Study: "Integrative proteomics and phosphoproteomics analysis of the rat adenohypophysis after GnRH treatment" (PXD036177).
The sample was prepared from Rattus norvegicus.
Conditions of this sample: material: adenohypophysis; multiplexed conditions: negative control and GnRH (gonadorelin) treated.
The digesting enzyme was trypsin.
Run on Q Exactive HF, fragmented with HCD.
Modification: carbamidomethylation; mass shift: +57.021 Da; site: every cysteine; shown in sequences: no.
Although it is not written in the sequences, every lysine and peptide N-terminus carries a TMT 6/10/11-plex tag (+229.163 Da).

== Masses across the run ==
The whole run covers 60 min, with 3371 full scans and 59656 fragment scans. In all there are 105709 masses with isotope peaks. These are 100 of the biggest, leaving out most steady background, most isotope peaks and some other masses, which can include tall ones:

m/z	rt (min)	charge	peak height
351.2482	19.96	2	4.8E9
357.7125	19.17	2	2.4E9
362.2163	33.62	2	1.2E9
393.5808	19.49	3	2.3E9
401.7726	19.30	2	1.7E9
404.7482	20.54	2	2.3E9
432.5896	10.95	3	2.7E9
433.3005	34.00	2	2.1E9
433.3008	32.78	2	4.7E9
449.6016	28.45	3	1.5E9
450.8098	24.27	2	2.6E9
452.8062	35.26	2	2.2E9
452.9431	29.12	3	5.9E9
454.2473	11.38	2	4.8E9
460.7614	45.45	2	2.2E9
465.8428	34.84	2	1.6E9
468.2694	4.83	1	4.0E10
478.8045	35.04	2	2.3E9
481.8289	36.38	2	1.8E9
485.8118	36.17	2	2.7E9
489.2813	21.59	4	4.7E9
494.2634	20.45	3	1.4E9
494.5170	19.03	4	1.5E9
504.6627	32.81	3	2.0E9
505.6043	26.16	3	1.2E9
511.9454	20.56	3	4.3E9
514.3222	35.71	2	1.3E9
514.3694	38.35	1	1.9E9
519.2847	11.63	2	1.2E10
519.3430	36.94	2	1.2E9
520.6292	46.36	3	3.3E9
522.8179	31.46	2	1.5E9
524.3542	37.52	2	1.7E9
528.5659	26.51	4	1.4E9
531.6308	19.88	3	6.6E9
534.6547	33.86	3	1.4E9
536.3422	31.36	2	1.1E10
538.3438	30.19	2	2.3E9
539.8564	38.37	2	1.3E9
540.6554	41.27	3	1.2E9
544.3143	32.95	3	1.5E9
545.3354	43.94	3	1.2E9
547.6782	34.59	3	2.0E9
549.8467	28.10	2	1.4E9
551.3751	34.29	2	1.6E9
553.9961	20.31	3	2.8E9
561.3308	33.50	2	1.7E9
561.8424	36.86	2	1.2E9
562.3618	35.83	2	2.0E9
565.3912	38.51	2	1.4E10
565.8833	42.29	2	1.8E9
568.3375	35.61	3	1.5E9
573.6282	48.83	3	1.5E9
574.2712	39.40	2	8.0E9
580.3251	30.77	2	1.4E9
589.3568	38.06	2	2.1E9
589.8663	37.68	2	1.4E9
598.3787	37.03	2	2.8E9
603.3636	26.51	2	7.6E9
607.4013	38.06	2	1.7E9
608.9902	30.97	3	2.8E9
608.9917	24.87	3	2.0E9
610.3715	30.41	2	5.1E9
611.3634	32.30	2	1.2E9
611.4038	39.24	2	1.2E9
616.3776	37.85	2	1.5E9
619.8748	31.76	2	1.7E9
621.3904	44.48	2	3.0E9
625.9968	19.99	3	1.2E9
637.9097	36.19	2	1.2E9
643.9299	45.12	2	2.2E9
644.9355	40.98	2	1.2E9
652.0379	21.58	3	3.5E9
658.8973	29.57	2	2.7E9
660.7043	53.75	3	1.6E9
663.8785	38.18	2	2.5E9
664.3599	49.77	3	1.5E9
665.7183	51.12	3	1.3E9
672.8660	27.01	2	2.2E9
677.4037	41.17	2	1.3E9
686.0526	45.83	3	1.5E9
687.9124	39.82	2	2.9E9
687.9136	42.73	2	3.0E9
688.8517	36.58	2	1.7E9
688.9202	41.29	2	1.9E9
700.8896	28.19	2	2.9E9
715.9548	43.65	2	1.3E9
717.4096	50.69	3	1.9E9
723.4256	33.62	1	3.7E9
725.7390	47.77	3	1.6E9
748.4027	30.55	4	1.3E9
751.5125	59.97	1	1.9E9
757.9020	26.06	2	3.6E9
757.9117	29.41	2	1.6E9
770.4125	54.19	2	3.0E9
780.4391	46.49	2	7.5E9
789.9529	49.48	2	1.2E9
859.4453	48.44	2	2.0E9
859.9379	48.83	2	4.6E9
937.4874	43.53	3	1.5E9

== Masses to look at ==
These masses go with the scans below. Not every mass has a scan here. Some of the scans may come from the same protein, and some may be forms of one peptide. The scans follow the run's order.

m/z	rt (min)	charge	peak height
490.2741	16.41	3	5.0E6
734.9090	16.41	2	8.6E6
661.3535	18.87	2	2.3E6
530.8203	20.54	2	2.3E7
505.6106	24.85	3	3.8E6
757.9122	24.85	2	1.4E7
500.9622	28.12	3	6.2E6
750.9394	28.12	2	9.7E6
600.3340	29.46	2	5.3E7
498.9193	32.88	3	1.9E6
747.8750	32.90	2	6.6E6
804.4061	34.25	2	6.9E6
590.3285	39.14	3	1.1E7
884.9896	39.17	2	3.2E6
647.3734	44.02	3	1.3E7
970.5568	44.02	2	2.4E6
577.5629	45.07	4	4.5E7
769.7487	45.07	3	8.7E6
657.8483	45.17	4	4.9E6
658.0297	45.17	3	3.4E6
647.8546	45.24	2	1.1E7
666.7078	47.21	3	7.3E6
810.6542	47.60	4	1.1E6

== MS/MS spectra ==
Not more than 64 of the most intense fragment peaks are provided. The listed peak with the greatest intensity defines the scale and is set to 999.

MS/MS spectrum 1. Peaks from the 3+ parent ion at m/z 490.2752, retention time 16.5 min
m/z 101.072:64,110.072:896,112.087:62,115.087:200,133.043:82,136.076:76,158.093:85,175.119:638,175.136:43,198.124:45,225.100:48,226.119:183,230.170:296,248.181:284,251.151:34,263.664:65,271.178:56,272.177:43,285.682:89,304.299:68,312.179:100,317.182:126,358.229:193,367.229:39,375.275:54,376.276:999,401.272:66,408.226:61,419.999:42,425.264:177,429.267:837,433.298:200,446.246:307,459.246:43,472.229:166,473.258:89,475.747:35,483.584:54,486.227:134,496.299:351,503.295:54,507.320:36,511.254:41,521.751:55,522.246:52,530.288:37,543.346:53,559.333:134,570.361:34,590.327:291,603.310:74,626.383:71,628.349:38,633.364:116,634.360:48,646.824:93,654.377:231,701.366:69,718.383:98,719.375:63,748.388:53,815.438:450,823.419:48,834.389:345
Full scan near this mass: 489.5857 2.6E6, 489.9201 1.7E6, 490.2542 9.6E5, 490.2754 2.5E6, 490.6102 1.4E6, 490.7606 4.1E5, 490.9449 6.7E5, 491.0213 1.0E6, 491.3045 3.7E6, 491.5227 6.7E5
Call: QAPQPQSSLQR
Posterior probability: 99%
Ions assigned: y1 175.119, y4 503.295, y5 590.327, y6 718.383, y7 815.438, y7++ 408.226, b1 358.229, b2 429.267, b4 654.377, y1-NH3 158.093, y6-NH3 701.366, a2 401.272, a4 626.383, imm Q 101.072, imm R-NH3 112.087, cleaved tag 230.170
Likely co-fragmented peptide: TDLCDHALHR, charge 3, m/z 489.59; its peaks: y2 312.179, y3 425.264, b2 446.246, y4 496.299, b3 559.333, y6 748.388, b5 834.389

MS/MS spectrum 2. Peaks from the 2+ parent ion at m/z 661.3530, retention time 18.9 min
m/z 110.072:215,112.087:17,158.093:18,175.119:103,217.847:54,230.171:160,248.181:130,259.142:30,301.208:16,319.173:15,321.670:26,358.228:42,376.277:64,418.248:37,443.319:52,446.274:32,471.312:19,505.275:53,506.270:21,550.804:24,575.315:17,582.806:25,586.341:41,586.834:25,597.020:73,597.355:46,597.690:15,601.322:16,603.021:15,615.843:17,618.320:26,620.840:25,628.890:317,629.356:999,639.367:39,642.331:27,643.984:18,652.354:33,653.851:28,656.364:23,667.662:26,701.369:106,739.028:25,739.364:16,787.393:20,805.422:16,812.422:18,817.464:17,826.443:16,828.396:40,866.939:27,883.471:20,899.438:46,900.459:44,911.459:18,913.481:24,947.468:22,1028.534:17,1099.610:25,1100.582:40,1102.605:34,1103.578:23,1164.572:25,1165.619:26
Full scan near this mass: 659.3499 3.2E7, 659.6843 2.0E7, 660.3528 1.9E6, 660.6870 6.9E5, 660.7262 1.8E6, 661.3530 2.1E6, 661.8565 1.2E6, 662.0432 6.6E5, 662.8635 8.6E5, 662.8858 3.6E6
Call: QIM[Oxidation]EEAVTR
Posterior probability: 90%
Ions assigned: y1 175.119, y4 446.274, y5 575.315, b1 358.228, b2 471.312, b6 947.468, y1-NH3 158.093, y2-NH3 259.142, y7-CH4SO 787.393, b3-NH3 601.322, b6-CH4SO 883.471, b7-H2O 1028.534, a2 443.319, parent-CH4SO++ 629.356, parent-H2O++ 652.354, imm R-NH3 112.087, cleaved tag 230.171

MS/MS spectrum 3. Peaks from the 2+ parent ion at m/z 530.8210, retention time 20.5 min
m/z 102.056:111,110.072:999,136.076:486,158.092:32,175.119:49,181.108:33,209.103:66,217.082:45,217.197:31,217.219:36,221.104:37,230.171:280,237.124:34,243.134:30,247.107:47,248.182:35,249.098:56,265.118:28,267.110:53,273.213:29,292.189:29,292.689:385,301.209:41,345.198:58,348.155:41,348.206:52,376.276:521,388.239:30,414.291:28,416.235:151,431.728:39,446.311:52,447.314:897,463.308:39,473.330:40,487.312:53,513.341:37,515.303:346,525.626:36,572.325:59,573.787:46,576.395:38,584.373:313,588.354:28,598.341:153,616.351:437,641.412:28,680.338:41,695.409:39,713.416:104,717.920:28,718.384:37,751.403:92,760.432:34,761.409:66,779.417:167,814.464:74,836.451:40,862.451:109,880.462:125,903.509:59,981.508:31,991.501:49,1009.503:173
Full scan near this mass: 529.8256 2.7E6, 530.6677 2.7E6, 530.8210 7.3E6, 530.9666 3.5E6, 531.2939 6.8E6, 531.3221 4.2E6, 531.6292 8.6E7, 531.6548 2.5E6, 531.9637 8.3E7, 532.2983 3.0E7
Call: AIINTSGR
Posterior probability: 90%
Ions assigned: y1 175.119, y7 760.432, b1 301.209, b2 414.291, y1-NH3 158.092, a1 273.213, cleaved tag 230.171
Likely co-fragmented peptide: DAVTYTEHAK, charge 3, m/z 531.63; its peaks: y1 376.276, b2 416.235, y2 447.314, b3 515.303, y3 584.373, b4 616.351, y4 713.416, b5 779.417, y5 814.464, b6 880.462, b7 1009.503

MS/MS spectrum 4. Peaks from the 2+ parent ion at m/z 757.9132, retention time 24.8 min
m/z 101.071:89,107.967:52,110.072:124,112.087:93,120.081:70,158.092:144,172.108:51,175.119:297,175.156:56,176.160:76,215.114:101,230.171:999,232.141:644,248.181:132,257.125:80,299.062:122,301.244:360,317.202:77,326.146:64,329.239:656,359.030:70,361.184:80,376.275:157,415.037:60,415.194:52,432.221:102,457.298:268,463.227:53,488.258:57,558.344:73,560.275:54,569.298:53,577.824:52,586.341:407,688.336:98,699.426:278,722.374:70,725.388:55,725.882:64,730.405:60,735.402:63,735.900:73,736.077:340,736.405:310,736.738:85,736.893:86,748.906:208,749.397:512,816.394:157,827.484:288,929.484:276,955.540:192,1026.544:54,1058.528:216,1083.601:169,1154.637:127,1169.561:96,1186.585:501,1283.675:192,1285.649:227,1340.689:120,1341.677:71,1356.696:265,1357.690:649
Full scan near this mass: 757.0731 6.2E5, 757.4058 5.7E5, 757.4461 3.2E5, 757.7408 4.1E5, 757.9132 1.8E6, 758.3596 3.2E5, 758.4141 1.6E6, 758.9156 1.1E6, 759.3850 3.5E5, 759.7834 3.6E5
Call: VQELQQQAEGR
Posterior probability: 99%
Ions assigned: y1 175.119, y2 232.141, y3 361.184, y4 432.221, y5 560.275, y6 688.336, y7 816.394, y8 929.484, y9 1058.528, y10 1186.585, b1 329.239, b2 457.298, b3 586.341, b4 699.426, b5 827.484, b6 955.540, b7 1083.601, b8 1154.637, b9 1283.675, b10 1340.689, y1-NH3 158.092, y2-NH3 215.114, y4-NH3 415.194, y10-NH3 1169.561, a1 301.244, a3 558.344, parent-H2O++ 748.906, parent-NH3++ 749.397, internal QQ 257.125, imm Q 101.071, imm R-NH3 112.087, cleaved tag 230.171

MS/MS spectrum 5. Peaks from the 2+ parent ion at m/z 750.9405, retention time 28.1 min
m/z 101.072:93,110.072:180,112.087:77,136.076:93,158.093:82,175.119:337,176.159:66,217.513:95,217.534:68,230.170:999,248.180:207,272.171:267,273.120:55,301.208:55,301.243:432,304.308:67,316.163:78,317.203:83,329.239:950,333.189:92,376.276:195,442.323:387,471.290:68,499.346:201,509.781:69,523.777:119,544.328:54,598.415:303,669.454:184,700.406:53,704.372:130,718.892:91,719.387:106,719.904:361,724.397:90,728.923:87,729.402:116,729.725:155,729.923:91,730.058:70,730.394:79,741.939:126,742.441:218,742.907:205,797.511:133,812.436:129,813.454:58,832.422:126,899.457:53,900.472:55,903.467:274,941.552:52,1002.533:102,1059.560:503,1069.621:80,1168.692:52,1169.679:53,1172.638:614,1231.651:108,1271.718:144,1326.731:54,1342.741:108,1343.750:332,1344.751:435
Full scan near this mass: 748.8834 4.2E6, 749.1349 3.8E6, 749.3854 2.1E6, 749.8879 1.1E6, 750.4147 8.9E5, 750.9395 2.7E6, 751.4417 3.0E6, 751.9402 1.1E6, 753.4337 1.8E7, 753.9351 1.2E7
Call: VIGVAQGSQVTGR
Posterior probability: 99%
Ions assigned: y1 175.119, y3 333.189, y7 704.372, y8 832.422, y9 903.467, y10 1002.533, y11 1059.560, y12 1172.638, b1 329.239, b2 442.323, b3 499.346, b4 598.415, b5 669.454, b6 797.511, b9 1069.621, b10 1168.692, y1-NH3 158.093, y3-NH3 316.163, a1 301.243, parent-H2O++ 741.939, internal QGS 273.120, imm Q 101.072, imm R-NH3 112.087, cleaved tag 230.170, parent-H2O++ M+1 742.441

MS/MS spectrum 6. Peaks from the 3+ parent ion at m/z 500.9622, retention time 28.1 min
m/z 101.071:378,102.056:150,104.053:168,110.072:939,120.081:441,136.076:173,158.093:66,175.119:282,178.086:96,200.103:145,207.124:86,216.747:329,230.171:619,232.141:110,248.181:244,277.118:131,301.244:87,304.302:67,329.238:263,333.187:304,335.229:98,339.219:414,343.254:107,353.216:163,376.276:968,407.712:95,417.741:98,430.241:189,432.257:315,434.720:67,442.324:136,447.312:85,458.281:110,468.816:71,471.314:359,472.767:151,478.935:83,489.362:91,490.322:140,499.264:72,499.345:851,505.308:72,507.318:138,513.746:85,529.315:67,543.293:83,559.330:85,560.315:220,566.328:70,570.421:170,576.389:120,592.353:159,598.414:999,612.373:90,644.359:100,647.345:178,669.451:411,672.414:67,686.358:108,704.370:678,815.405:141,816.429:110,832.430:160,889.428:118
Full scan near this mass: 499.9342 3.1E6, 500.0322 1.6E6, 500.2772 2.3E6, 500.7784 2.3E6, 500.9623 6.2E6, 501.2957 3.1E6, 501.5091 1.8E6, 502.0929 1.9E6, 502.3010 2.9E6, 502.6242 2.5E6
The same neutral mass as scan 5, at another charge and at about the same time. The peaks in common include that scan's b2, b3, b4, b5, y1, y3, y7 and y8.
Call: VIGVAQGSQVTGR
Posterior probability: 99%
Ions assigned: y1 175.119, y2 232.141, y3 333.187, y4 432.257, y5 560.315, y6 647.345, y7 704.370, y8 832.430, b1 329.238, b2 442.324, b3 499.345, b4 598.414, b5 669.451, y1-NH3 158.093, y5-NH3 543.293, y7-H2O 686.358, y8-NH3 815.405, y8-H2O++ 407.712, a1 301.244, a4 570.421, imm Q 101.071, cleaved tag 230.171

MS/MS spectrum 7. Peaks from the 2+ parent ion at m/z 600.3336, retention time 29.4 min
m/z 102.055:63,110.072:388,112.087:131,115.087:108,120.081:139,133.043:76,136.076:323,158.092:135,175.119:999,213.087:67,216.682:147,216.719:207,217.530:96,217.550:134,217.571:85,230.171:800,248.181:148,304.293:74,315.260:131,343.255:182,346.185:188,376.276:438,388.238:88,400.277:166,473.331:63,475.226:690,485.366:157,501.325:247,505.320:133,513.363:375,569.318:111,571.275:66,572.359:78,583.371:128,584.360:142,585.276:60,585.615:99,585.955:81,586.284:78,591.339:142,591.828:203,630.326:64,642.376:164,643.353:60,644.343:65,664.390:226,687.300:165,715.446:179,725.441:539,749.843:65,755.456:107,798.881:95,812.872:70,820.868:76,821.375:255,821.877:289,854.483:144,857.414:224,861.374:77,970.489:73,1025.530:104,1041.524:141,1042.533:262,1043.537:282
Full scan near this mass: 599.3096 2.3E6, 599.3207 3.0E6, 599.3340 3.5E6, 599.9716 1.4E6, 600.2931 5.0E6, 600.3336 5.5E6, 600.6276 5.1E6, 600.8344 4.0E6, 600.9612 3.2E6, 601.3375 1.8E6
Call: not identified

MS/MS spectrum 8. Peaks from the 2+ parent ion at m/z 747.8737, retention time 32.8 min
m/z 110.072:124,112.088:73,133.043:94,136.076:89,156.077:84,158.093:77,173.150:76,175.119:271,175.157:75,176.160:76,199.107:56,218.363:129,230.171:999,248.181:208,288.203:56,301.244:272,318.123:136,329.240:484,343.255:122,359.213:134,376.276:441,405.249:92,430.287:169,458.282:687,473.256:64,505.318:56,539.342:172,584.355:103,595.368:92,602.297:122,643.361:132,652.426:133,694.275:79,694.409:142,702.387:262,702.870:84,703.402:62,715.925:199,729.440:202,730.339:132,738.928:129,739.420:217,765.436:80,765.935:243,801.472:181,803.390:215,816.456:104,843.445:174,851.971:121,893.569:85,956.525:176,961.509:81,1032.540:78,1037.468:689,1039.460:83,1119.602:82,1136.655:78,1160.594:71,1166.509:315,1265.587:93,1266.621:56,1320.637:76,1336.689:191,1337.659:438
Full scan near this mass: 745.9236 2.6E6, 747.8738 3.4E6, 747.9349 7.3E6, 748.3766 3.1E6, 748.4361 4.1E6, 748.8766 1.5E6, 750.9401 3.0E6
Call: VEPFVCAQCR
Posterior probability: 99%
Ions assigned: y1 175.119, y5 694.275, y8 1037.468, y9 1166.509, b1 329.240, b2 458.282, b5 801.472, b6 961.509, b7 1032.540, b8 1160.594, b9 1320.637, y1-NH3 158.093, y2-NH3 318.123, a1 301.244, a2 430.287, imm R-NH3 112.088, imm C(cam) 133.043, cleaved tag 230.171

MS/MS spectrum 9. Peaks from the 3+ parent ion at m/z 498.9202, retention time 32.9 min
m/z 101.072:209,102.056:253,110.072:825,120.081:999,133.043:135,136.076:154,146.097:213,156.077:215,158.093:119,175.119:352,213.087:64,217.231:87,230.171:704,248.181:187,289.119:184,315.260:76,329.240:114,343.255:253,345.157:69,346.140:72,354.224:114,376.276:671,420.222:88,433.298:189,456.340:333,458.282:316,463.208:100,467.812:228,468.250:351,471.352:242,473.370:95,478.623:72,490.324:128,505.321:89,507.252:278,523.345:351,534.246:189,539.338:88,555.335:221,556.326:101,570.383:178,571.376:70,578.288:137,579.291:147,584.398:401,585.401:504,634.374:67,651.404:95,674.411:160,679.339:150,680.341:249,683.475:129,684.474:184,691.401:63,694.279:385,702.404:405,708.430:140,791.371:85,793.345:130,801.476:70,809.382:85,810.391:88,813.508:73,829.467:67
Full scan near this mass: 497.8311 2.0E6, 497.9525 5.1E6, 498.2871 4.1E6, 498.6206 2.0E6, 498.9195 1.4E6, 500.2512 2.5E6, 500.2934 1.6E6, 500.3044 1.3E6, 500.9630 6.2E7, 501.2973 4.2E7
The same neutral mass as scan 8, at another charge and at about the same time. Recurring here: scan 8's b1, b2, b5, y1 and y5.
Call: VEPFVCAQCR
Posterior probability: 99%
Ions assigned: y1 175.119, y3 463.208, y4 534.246, y5 694.279, y6 793.345, b1 329.240, b2 458.282, b3 555.335, b4 702.404, b5 801.476, y1-NH3 158.093, a4 674.411, imm Q 101.072, imm E 102.056, imm F 120.081, imm C(cam) 133.043, cleaved tag 230.171
Likely co-fragmented peptide: LLQVETASSSAR, charge 3, m/z 497.62; its peaks: y4 420.222, b2 456.340, y5 507.252, y6 578.288, b3 584.398, y7 679.339

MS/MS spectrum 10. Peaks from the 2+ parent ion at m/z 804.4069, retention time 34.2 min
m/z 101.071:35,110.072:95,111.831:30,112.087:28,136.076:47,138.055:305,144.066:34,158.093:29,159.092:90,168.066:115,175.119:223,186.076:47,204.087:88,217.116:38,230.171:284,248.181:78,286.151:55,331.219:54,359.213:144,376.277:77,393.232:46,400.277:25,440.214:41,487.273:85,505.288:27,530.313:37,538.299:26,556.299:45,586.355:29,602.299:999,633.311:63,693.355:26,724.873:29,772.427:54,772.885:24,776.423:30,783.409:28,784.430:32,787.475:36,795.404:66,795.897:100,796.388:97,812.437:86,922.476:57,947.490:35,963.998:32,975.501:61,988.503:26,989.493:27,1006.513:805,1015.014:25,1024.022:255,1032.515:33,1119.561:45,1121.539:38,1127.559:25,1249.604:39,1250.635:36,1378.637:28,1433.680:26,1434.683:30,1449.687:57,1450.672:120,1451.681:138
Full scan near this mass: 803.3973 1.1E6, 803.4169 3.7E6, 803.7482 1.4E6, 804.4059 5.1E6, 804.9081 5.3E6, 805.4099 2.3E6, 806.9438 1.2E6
Call: EQDPLYGSWQR
Posterior probability: 99%
Ions assigned: y1 175.119, y5 633.311, y8 1006.513, y9 1121.539, y10 1249.604, b1 359.213, b2 487.273, b3 602.299, b5 812.437, b6 975.501, b7 1032.515, b8 1119.561, y1-NH3 158.093, y2-NH3 286.151, y8-H2O 988.503, y8-NH3 989.493, a1 331.219, parent-H2O++ 795.404, parent-NH3++ 795.897, imm Q 101.071, imm R-NH3 112.087, imm Y 136.076, imm W 159.092, cleaved tag 230.171

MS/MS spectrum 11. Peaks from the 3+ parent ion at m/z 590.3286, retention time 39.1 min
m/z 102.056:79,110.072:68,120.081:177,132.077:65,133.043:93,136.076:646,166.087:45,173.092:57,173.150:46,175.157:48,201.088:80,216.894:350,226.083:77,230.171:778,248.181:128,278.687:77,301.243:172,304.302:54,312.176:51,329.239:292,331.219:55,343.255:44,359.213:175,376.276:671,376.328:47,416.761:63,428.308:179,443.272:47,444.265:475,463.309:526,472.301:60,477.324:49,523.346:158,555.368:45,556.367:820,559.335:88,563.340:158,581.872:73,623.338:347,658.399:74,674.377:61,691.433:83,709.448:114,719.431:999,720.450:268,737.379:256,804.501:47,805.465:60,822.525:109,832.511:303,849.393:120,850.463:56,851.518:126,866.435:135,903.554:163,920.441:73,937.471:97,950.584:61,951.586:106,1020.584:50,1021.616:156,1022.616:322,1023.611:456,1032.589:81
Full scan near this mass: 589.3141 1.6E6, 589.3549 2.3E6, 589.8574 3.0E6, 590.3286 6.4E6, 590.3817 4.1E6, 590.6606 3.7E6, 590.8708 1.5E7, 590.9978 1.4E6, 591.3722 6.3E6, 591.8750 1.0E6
Call: VVQYLAENCSK
Posterior probability: 99%
Ions assigned: y1 376.276, y2 463.309, y3 623.338, y3++ 312.176, y4 737.379, y5 866.435, y6 937.471, b1 329.239, b2 428.308, b3 556.367, b4 719.431, b5 832.511, b6 903.554, b7 1032.589, y5-NH3 849.393, y6-NH3 920.441, a1 301.243, a4 691.433, internal AE-CO 173.092, internal AE 201.088, imm E 102.056, imm C(cam) 133.043, imm Y 136.076, cleaved tag 230.171

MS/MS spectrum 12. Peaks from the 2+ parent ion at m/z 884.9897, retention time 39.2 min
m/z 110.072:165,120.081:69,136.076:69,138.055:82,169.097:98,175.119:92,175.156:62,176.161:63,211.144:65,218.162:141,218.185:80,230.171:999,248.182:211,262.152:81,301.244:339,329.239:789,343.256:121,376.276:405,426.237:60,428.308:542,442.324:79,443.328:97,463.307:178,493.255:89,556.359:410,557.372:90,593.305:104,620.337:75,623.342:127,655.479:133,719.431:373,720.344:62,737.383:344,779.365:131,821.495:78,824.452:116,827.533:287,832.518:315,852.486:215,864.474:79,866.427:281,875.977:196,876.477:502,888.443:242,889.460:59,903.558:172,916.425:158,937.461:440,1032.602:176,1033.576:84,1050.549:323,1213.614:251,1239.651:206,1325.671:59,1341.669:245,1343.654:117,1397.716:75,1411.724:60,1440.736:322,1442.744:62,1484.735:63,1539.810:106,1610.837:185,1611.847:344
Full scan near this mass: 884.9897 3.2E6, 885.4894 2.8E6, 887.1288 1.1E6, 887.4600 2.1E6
The same neutral mass as scan 11, in a different charge state and at about the same time. The peaks in common include scan 11's b6, b7, y1, y2, y3, y4, y5 and y6.
Call: VVQYLAENCSK
Posterior probability: 99%
Ions assigned: y1 376.276, y2 463.307, y3 623.342, y4 737.383, y5 866.427, y6 937.461, y7 1050.549, y8 1213.614, y9 1341.669, y10 1440.736, b1 329.239, b2 428.308, b4 719.431, b5 832.518, b6 903.558, b7 1032.602, a1 301.244, parent-H2O++ 875.977, parent-NH3++ 876.477, imm Y 136.076, cleaved tag 230.171

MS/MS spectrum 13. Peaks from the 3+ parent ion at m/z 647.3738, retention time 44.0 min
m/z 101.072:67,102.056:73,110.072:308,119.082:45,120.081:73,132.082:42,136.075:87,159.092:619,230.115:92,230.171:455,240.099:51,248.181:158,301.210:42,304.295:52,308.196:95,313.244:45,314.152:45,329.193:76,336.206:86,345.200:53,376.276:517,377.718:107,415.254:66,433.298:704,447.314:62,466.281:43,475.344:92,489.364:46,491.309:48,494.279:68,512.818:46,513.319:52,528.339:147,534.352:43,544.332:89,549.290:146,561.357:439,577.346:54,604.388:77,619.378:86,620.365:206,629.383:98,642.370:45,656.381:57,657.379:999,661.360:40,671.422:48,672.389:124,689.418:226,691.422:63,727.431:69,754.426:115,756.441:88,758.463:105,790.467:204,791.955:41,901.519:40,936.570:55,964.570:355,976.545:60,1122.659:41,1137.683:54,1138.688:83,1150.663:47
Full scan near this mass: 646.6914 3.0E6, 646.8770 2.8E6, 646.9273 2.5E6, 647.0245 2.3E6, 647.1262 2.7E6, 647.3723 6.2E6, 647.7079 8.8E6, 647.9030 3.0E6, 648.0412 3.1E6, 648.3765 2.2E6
Call: GQLEPPLWTQQGK
Posterior probability: 99%
Ions assigned: y1 376.276, y2 433.298, y3 561.357, y4 689.418, y5 790.467, y6 976.545, y9++ 642.370, b2 415.254, b3 528.339, b4 657.379, b5 754.426, b7 964.570, b8 1150.663, y3-NH3 544.332, y4-NH3 672.389, a4 629.383, a7 936.570, a8 1122.659, internal TQ 230.115, internal PPL 308.196, internal PPLW 494.279, imm Q 101.072, imm E 102.056, imm W 159.092, cleaved tag 230.171

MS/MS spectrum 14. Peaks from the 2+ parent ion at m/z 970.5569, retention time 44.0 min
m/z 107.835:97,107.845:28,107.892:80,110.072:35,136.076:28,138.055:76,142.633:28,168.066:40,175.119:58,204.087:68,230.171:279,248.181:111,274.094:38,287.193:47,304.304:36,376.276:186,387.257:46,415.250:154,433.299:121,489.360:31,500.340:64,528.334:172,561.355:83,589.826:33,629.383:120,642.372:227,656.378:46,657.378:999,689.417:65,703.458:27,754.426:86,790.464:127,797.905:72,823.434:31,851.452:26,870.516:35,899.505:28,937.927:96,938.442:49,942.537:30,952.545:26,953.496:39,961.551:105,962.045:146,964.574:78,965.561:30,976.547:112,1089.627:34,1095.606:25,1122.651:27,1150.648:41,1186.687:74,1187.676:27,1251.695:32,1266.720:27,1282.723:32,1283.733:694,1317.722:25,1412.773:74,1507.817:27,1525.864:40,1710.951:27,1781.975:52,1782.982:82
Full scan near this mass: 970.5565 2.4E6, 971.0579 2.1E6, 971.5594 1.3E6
Same neutral mass as scan 13, in a different charge state and at about the same time. Shared peaks include scan 13's b8, y1, y2, y3, y4, y5, y6 and y9++.
Call: GQLEPPLWTQQGK
Posterior probability: 99%
Ions assigned: y1 376.276, y2 433.299, y3 561.355, y4 689.417, y5 790.464, y6 976.547, y7 1089.627, y8 1186.687, y9 1283.733, y9++ 642.372, y10 1412.773, y11 1525.864, b1 287.193, b2 415.250, b3 528.334, b4 657.378, b5 754.426, b7 964.574, b8 1150.648, b9 1251.695, b11 1507.817, y9-NH3 1266.720, a2 387.257, a3 500.340, a4 629.383, a8 1122.651, parent-H2O++ 961.551, parent-NH3++ 962.045, cleaved tag 230.171

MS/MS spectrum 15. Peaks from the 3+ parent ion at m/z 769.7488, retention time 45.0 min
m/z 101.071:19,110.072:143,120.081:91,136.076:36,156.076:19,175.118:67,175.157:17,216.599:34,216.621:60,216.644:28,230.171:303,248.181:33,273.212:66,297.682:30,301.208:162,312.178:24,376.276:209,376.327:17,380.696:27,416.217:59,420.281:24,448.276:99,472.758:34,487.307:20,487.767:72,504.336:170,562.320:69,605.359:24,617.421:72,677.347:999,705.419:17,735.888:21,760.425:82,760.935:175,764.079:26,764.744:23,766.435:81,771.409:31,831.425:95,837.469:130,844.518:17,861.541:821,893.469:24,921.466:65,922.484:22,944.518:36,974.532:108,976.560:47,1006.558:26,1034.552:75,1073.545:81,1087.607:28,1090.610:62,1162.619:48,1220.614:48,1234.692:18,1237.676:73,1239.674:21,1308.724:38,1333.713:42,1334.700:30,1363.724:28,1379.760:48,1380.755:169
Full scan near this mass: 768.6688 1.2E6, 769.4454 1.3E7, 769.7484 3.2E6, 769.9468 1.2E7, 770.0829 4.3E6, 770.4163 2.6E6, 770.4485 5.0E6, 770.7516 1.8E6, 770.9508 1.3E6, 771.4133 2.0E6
Call: ECLQALEFLHANQVIHR
Posterior probability: 99%
Ions assigned: y1 175.118, y2 312.178, y6 766.435, y7 837.469, y8 974.532, y8++ 487.767, y9 1087.607, y10 1234.692, y11 1363.724, b5 831.425, b6 944.518, b7 1073.545, b8 1220.614, b9 1333.713, b10++ 735.888, b11++ 771.409, parent-NH3+++ 764.079, imm Q 101.071, imm H 110.072, imm F 120.081, cleaved tag 230.171

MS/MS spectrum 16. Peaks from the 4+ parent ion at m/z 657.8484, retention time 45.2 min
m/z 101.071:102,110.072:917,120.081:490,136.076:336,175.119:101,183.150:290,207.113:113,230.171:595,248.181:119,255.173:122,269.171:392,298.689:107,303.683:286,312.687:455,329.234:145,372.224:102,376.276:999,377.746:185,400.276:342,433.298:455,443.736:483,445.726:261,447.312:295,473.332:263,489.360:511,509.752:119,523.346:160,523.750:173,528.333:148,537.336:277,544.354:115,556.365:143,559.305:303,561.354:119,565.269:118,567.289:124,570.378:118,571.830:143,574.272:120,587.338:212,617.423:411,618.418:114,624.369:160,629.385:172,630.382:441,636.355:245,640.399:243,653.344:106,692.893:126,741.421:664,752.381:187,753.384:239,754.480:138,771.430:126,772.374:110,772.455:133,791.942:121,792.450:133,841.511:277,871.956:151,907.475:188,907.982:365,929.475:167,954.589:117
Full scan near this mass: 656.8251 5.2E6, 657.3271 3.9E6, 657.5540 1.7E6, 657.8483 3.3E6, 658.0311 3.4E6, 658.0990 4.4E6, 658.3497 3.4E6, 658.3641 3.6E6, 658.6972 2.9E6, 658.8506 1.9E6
Call: VAHSFN[Deamidated]CTPIEGMLSHQLK
Posterior probability: 99%
Ions assigned: y1 376.276, y2 489.360, y3 617.423, y4 754.480, y4++ 377.746, y5 841.511, y6 954.589, y8++ 571.830, y9++ 636.355, y10++ 692.893, y11++ 741.421, y12++ 791.942, y13++ 871.956, y14++ 929.475, b1 329.234, b2 400.276, b3 537.336, b3++ 269.171, b4 624.369, b4++ 312.687, b5 771.430, b6++ 443.736, b7++ 523.750, b8++ 574.272, b12++ 772.374, b4-H2O++ 303.683, b8-H2O++ 565.269, parent-H2O++++ 653.344, imm Q 101.071, imm H 110.072, imm F 120.081, cleaved tag 230.171, y12++ M+1 792.450

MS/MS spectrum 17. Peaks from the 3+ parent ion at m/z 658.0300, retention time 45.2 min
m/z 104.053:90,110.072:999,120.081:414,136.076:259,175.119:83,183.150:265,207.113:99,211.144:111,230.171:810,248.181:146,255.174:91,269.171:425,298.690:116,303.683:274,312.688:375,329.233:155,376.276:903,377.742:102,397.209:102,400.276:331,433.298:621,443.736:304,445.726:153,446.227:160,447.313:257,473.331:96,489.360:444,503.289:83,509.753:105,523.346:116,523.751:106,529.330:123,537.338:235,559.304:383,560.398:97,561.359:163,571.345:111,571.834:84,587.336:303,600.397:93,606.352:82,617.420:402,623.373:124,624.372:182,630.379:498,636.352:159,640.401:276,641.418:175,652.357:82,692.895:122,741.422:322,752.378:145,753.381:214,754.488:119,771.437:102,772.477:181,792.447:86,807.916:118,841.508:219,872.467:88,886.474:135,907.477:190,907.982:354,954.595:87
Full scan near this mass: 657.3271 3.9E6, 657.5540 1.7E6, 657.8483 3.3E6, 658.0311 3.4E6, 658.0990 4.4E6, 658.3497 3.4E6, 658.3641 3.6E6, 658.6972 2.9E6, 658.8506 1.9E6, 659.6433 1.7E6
Against scan 16, the neutral mass is about 656.30 Da lighter. The two peak together, so the shorter may have broken off the longer in the ion source. The peaks in common include scan 16's y3, y4++, y5, y6, y8++, y9++, y10++ and y11++.
Call: CTPIEGMLSHQLK
Posterior probability: 99%
Ions assigned: y1 376.276, y2 489.360, y3 617.420, y4++ 377.742, y5 841.508, y6 954.595, y8++ 571.834, y9++ 636.352, y10++ 692.895, y11++ 741.422, y3-NH3 600.397, parent-NH3+++ 652.357, internal PIEG 397.209, imm M 104.053, imm H 110.072, cleaved tag 230.171

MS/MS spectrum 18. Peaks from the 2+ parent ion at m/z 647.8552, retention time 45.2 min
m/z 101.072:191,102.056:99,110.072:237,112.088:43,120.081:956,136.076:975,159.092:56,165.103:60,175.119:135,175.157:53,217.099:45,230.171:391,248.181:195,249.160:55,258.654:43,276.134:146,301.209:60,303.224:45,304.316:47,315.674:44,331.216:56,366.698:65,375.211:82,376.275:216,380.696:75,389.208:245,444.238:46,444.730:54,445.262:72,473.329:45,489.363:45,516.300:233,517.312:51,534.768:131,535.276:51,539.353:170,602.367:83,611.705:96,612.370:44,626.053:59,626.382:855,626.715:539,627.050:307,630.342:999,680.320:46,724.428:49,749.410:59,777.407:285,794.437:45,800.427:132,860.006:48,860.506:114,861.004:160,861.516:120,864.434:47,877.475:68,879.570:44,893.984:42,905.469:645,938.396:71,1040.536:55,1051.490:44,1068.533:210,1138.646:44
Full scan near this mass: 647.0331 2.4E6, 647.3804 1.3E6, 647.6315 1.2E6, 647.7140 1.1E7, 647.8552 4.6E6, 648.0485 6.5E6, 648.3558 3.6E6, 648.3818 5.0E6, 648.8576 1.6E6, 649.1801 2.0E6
Call: none found

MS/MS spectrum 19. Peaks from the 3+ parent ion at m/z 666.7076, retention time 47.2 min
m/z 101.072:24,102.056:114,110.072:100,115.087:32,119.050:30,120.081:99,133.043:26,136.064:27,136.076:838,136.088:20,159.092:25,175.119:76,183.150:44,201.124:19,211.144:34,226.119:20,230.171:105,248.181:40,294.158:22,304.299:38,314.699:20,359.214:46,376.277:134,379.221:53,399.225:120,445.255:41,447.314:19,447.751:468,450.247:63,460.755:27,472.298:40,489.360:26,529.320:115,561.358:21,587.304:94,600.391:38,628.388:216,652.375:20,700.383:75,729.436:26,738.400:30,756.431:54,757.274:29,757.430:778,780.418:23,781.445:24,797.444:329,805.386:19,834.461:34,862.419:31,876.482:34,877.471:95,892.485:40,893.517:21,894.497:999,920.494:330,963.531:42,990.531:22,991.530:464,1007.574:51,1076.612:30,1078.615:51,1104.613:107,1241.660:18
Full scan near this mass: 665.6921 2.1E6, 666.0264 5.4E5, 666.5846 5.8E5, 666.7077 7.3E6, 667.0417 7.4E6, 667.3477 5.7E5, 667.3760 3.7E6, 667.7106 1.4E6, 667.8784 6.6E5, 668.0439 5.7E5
Call: ELGVEYALPPLHFQR
Posterior probability: 99%
Ions assigned: y1 175.119, y3 450.247, y4 587.304, y4++ 294.158, y6 797.444, y6++ 399.225, y7 894.497, y7++ 447.751, y8 1007.574, y9 1078.615, b1 359.214, b2 472.298, b3 529.320, b4 628.388, b5 757.430, b6 920.494, b7 991.530, b8 1104.613, y6-NH3 780.418, y7-NH3 877.471, a4 600.391, a5 729.436, a7 963.531, internal LP-CO 183.150, internal LP 211.144, internal PPLH 445.255, imm Q 101.072, imm E 102.056, imm H 110.072, imm F 120.081, imm Y 136.076, cleaved tag 230.171

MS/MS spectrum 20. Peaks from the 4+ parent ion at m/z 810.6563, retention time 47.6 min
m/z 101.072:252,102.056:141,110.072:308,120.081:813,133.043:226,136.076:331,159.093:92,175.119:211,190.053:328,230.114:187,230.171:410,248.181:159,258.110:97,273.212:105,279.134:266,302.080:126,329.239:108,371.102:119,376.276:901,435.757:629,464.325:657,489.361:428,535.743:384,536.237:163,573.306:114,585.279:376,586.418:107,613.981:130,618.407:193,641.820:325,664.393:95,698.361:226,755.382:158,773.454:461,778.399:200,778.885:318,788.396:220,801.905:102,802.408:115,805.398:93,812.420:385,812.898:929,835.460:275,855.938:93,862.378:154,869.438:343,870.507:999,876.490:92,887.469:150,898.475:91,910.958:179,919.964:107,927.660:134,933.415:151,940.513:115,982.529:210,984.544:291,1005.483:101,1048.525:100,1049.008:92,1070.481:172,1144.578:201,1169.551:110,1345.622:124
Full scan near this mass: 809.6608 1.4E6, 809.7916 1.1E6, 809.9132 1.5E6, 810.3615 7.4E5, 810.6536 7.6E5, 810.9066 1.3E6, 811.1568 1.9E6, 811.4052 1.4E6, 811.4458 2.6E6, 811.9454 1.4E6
Call: EEMQDAHVILNDITQECNPPSSLITR
Posterior probability: 99%
Ions assigned: y1 175.119, y7 773.454, y8 870.507, y8++ 435.757, y9 984.544, y10 1144.578, b5 862.378, b6 933.415, b7 1070.481, b7++ 535.743, b8 1169.551, b8++ 585.279, b9++ 641.820, b10++ 698.361, b11++ 755.382, b12++ 812.898, b13++ 869.438, b14++ 919.964, b16++ 1048.525, b14-H2O++ 910.958, internal TQ 230.114, internal QE 258.110, imm Q 101.072, imm E 102.056, imm H 110.072, imm C(cam) 133.043, cleaved tag 230.171

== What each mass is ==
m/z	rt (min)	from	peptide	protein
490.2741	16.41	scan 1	QAPQPQSSLQR	Gatad2b
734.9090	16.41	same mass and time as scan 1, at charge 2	QAPQPQSSLQR	Gatad2b
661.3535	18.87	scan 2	QIM[Oxidation]EEAVTR	Sgsm2
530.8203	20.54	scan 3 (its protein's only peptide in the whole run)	AIINTSGR	Pgap1 (rests on one peptide)
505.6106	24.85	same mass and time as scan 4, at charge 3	VQELQQQAEGR	Sgsm2
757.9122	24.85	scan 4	VQELQQQAEGR	Sgsm2
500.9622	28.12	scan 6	VIGVAQGSQVTGR	Pa2g4
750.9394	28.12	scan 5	VIGVAQGSQVTGR	Pa2g4
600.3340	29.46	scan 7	unknown	-
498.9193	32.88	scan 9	VEPFVCAQCR	Gatad2b
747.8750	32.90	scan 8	VEPFVCAQCR	Gatad2b
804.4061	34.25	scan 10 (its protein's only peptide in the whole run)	EQDPLYGSWQR	Mfsd10 (rests on one peptide)
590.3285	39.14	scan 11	VVQYLAENCSK	Sgsm2
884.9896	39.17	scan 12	VVQYLAENCSK	Sgsm2
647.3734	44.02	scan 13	GQLEPPLWTQQGK	Sgsm2
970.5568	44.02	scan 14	GQLEPPLWTQQGK	Sgsm2
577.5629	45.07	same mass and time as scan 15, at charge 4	ECLQALEFLHANQVIHR	Pak2
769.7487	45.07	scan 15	ECLQALEFLHANQVIHR	Pak2
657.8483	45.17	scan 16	VAHSFN[Deamidated]CTPIEGMLSHQLK	Pa2g4
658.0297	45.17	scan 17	CTPIEGMLSHQLK	Pa2g4
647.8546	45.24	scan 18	unknown	-
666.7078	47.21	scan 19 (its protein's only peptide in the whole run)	ELGVEYALPPLHFQR	Mrps15 (rests on one peptide)
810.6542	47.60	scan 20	EEMQDAHVILNDITQECNPPSSLITR	Ilkap

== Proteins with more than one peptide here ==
- Scans 1, 8 and 9: 2 peptides of GATA zinc finger domain containing 2B (Gatad2b, A0A0G2JZR6). These scans cover residues 420-429 and 515-525 of its 598 residues.
- Scans 2, 4, 11, 12, 13 and 14: 4 peptides of Small G protein signaling modulator 2 (Sgsm2, A0A0U1RS33). These scans cover residues 22-30, 89-99, 144-154 and 375-387 of its 1050 residues.
- Scans 5, 6, 16 and 17: 3 peptides of Proliferation-associated protein 2G4 (Pa2g4, Q6AYD3). These scans cover residues 126-138 and 173-191 of its 394 residues.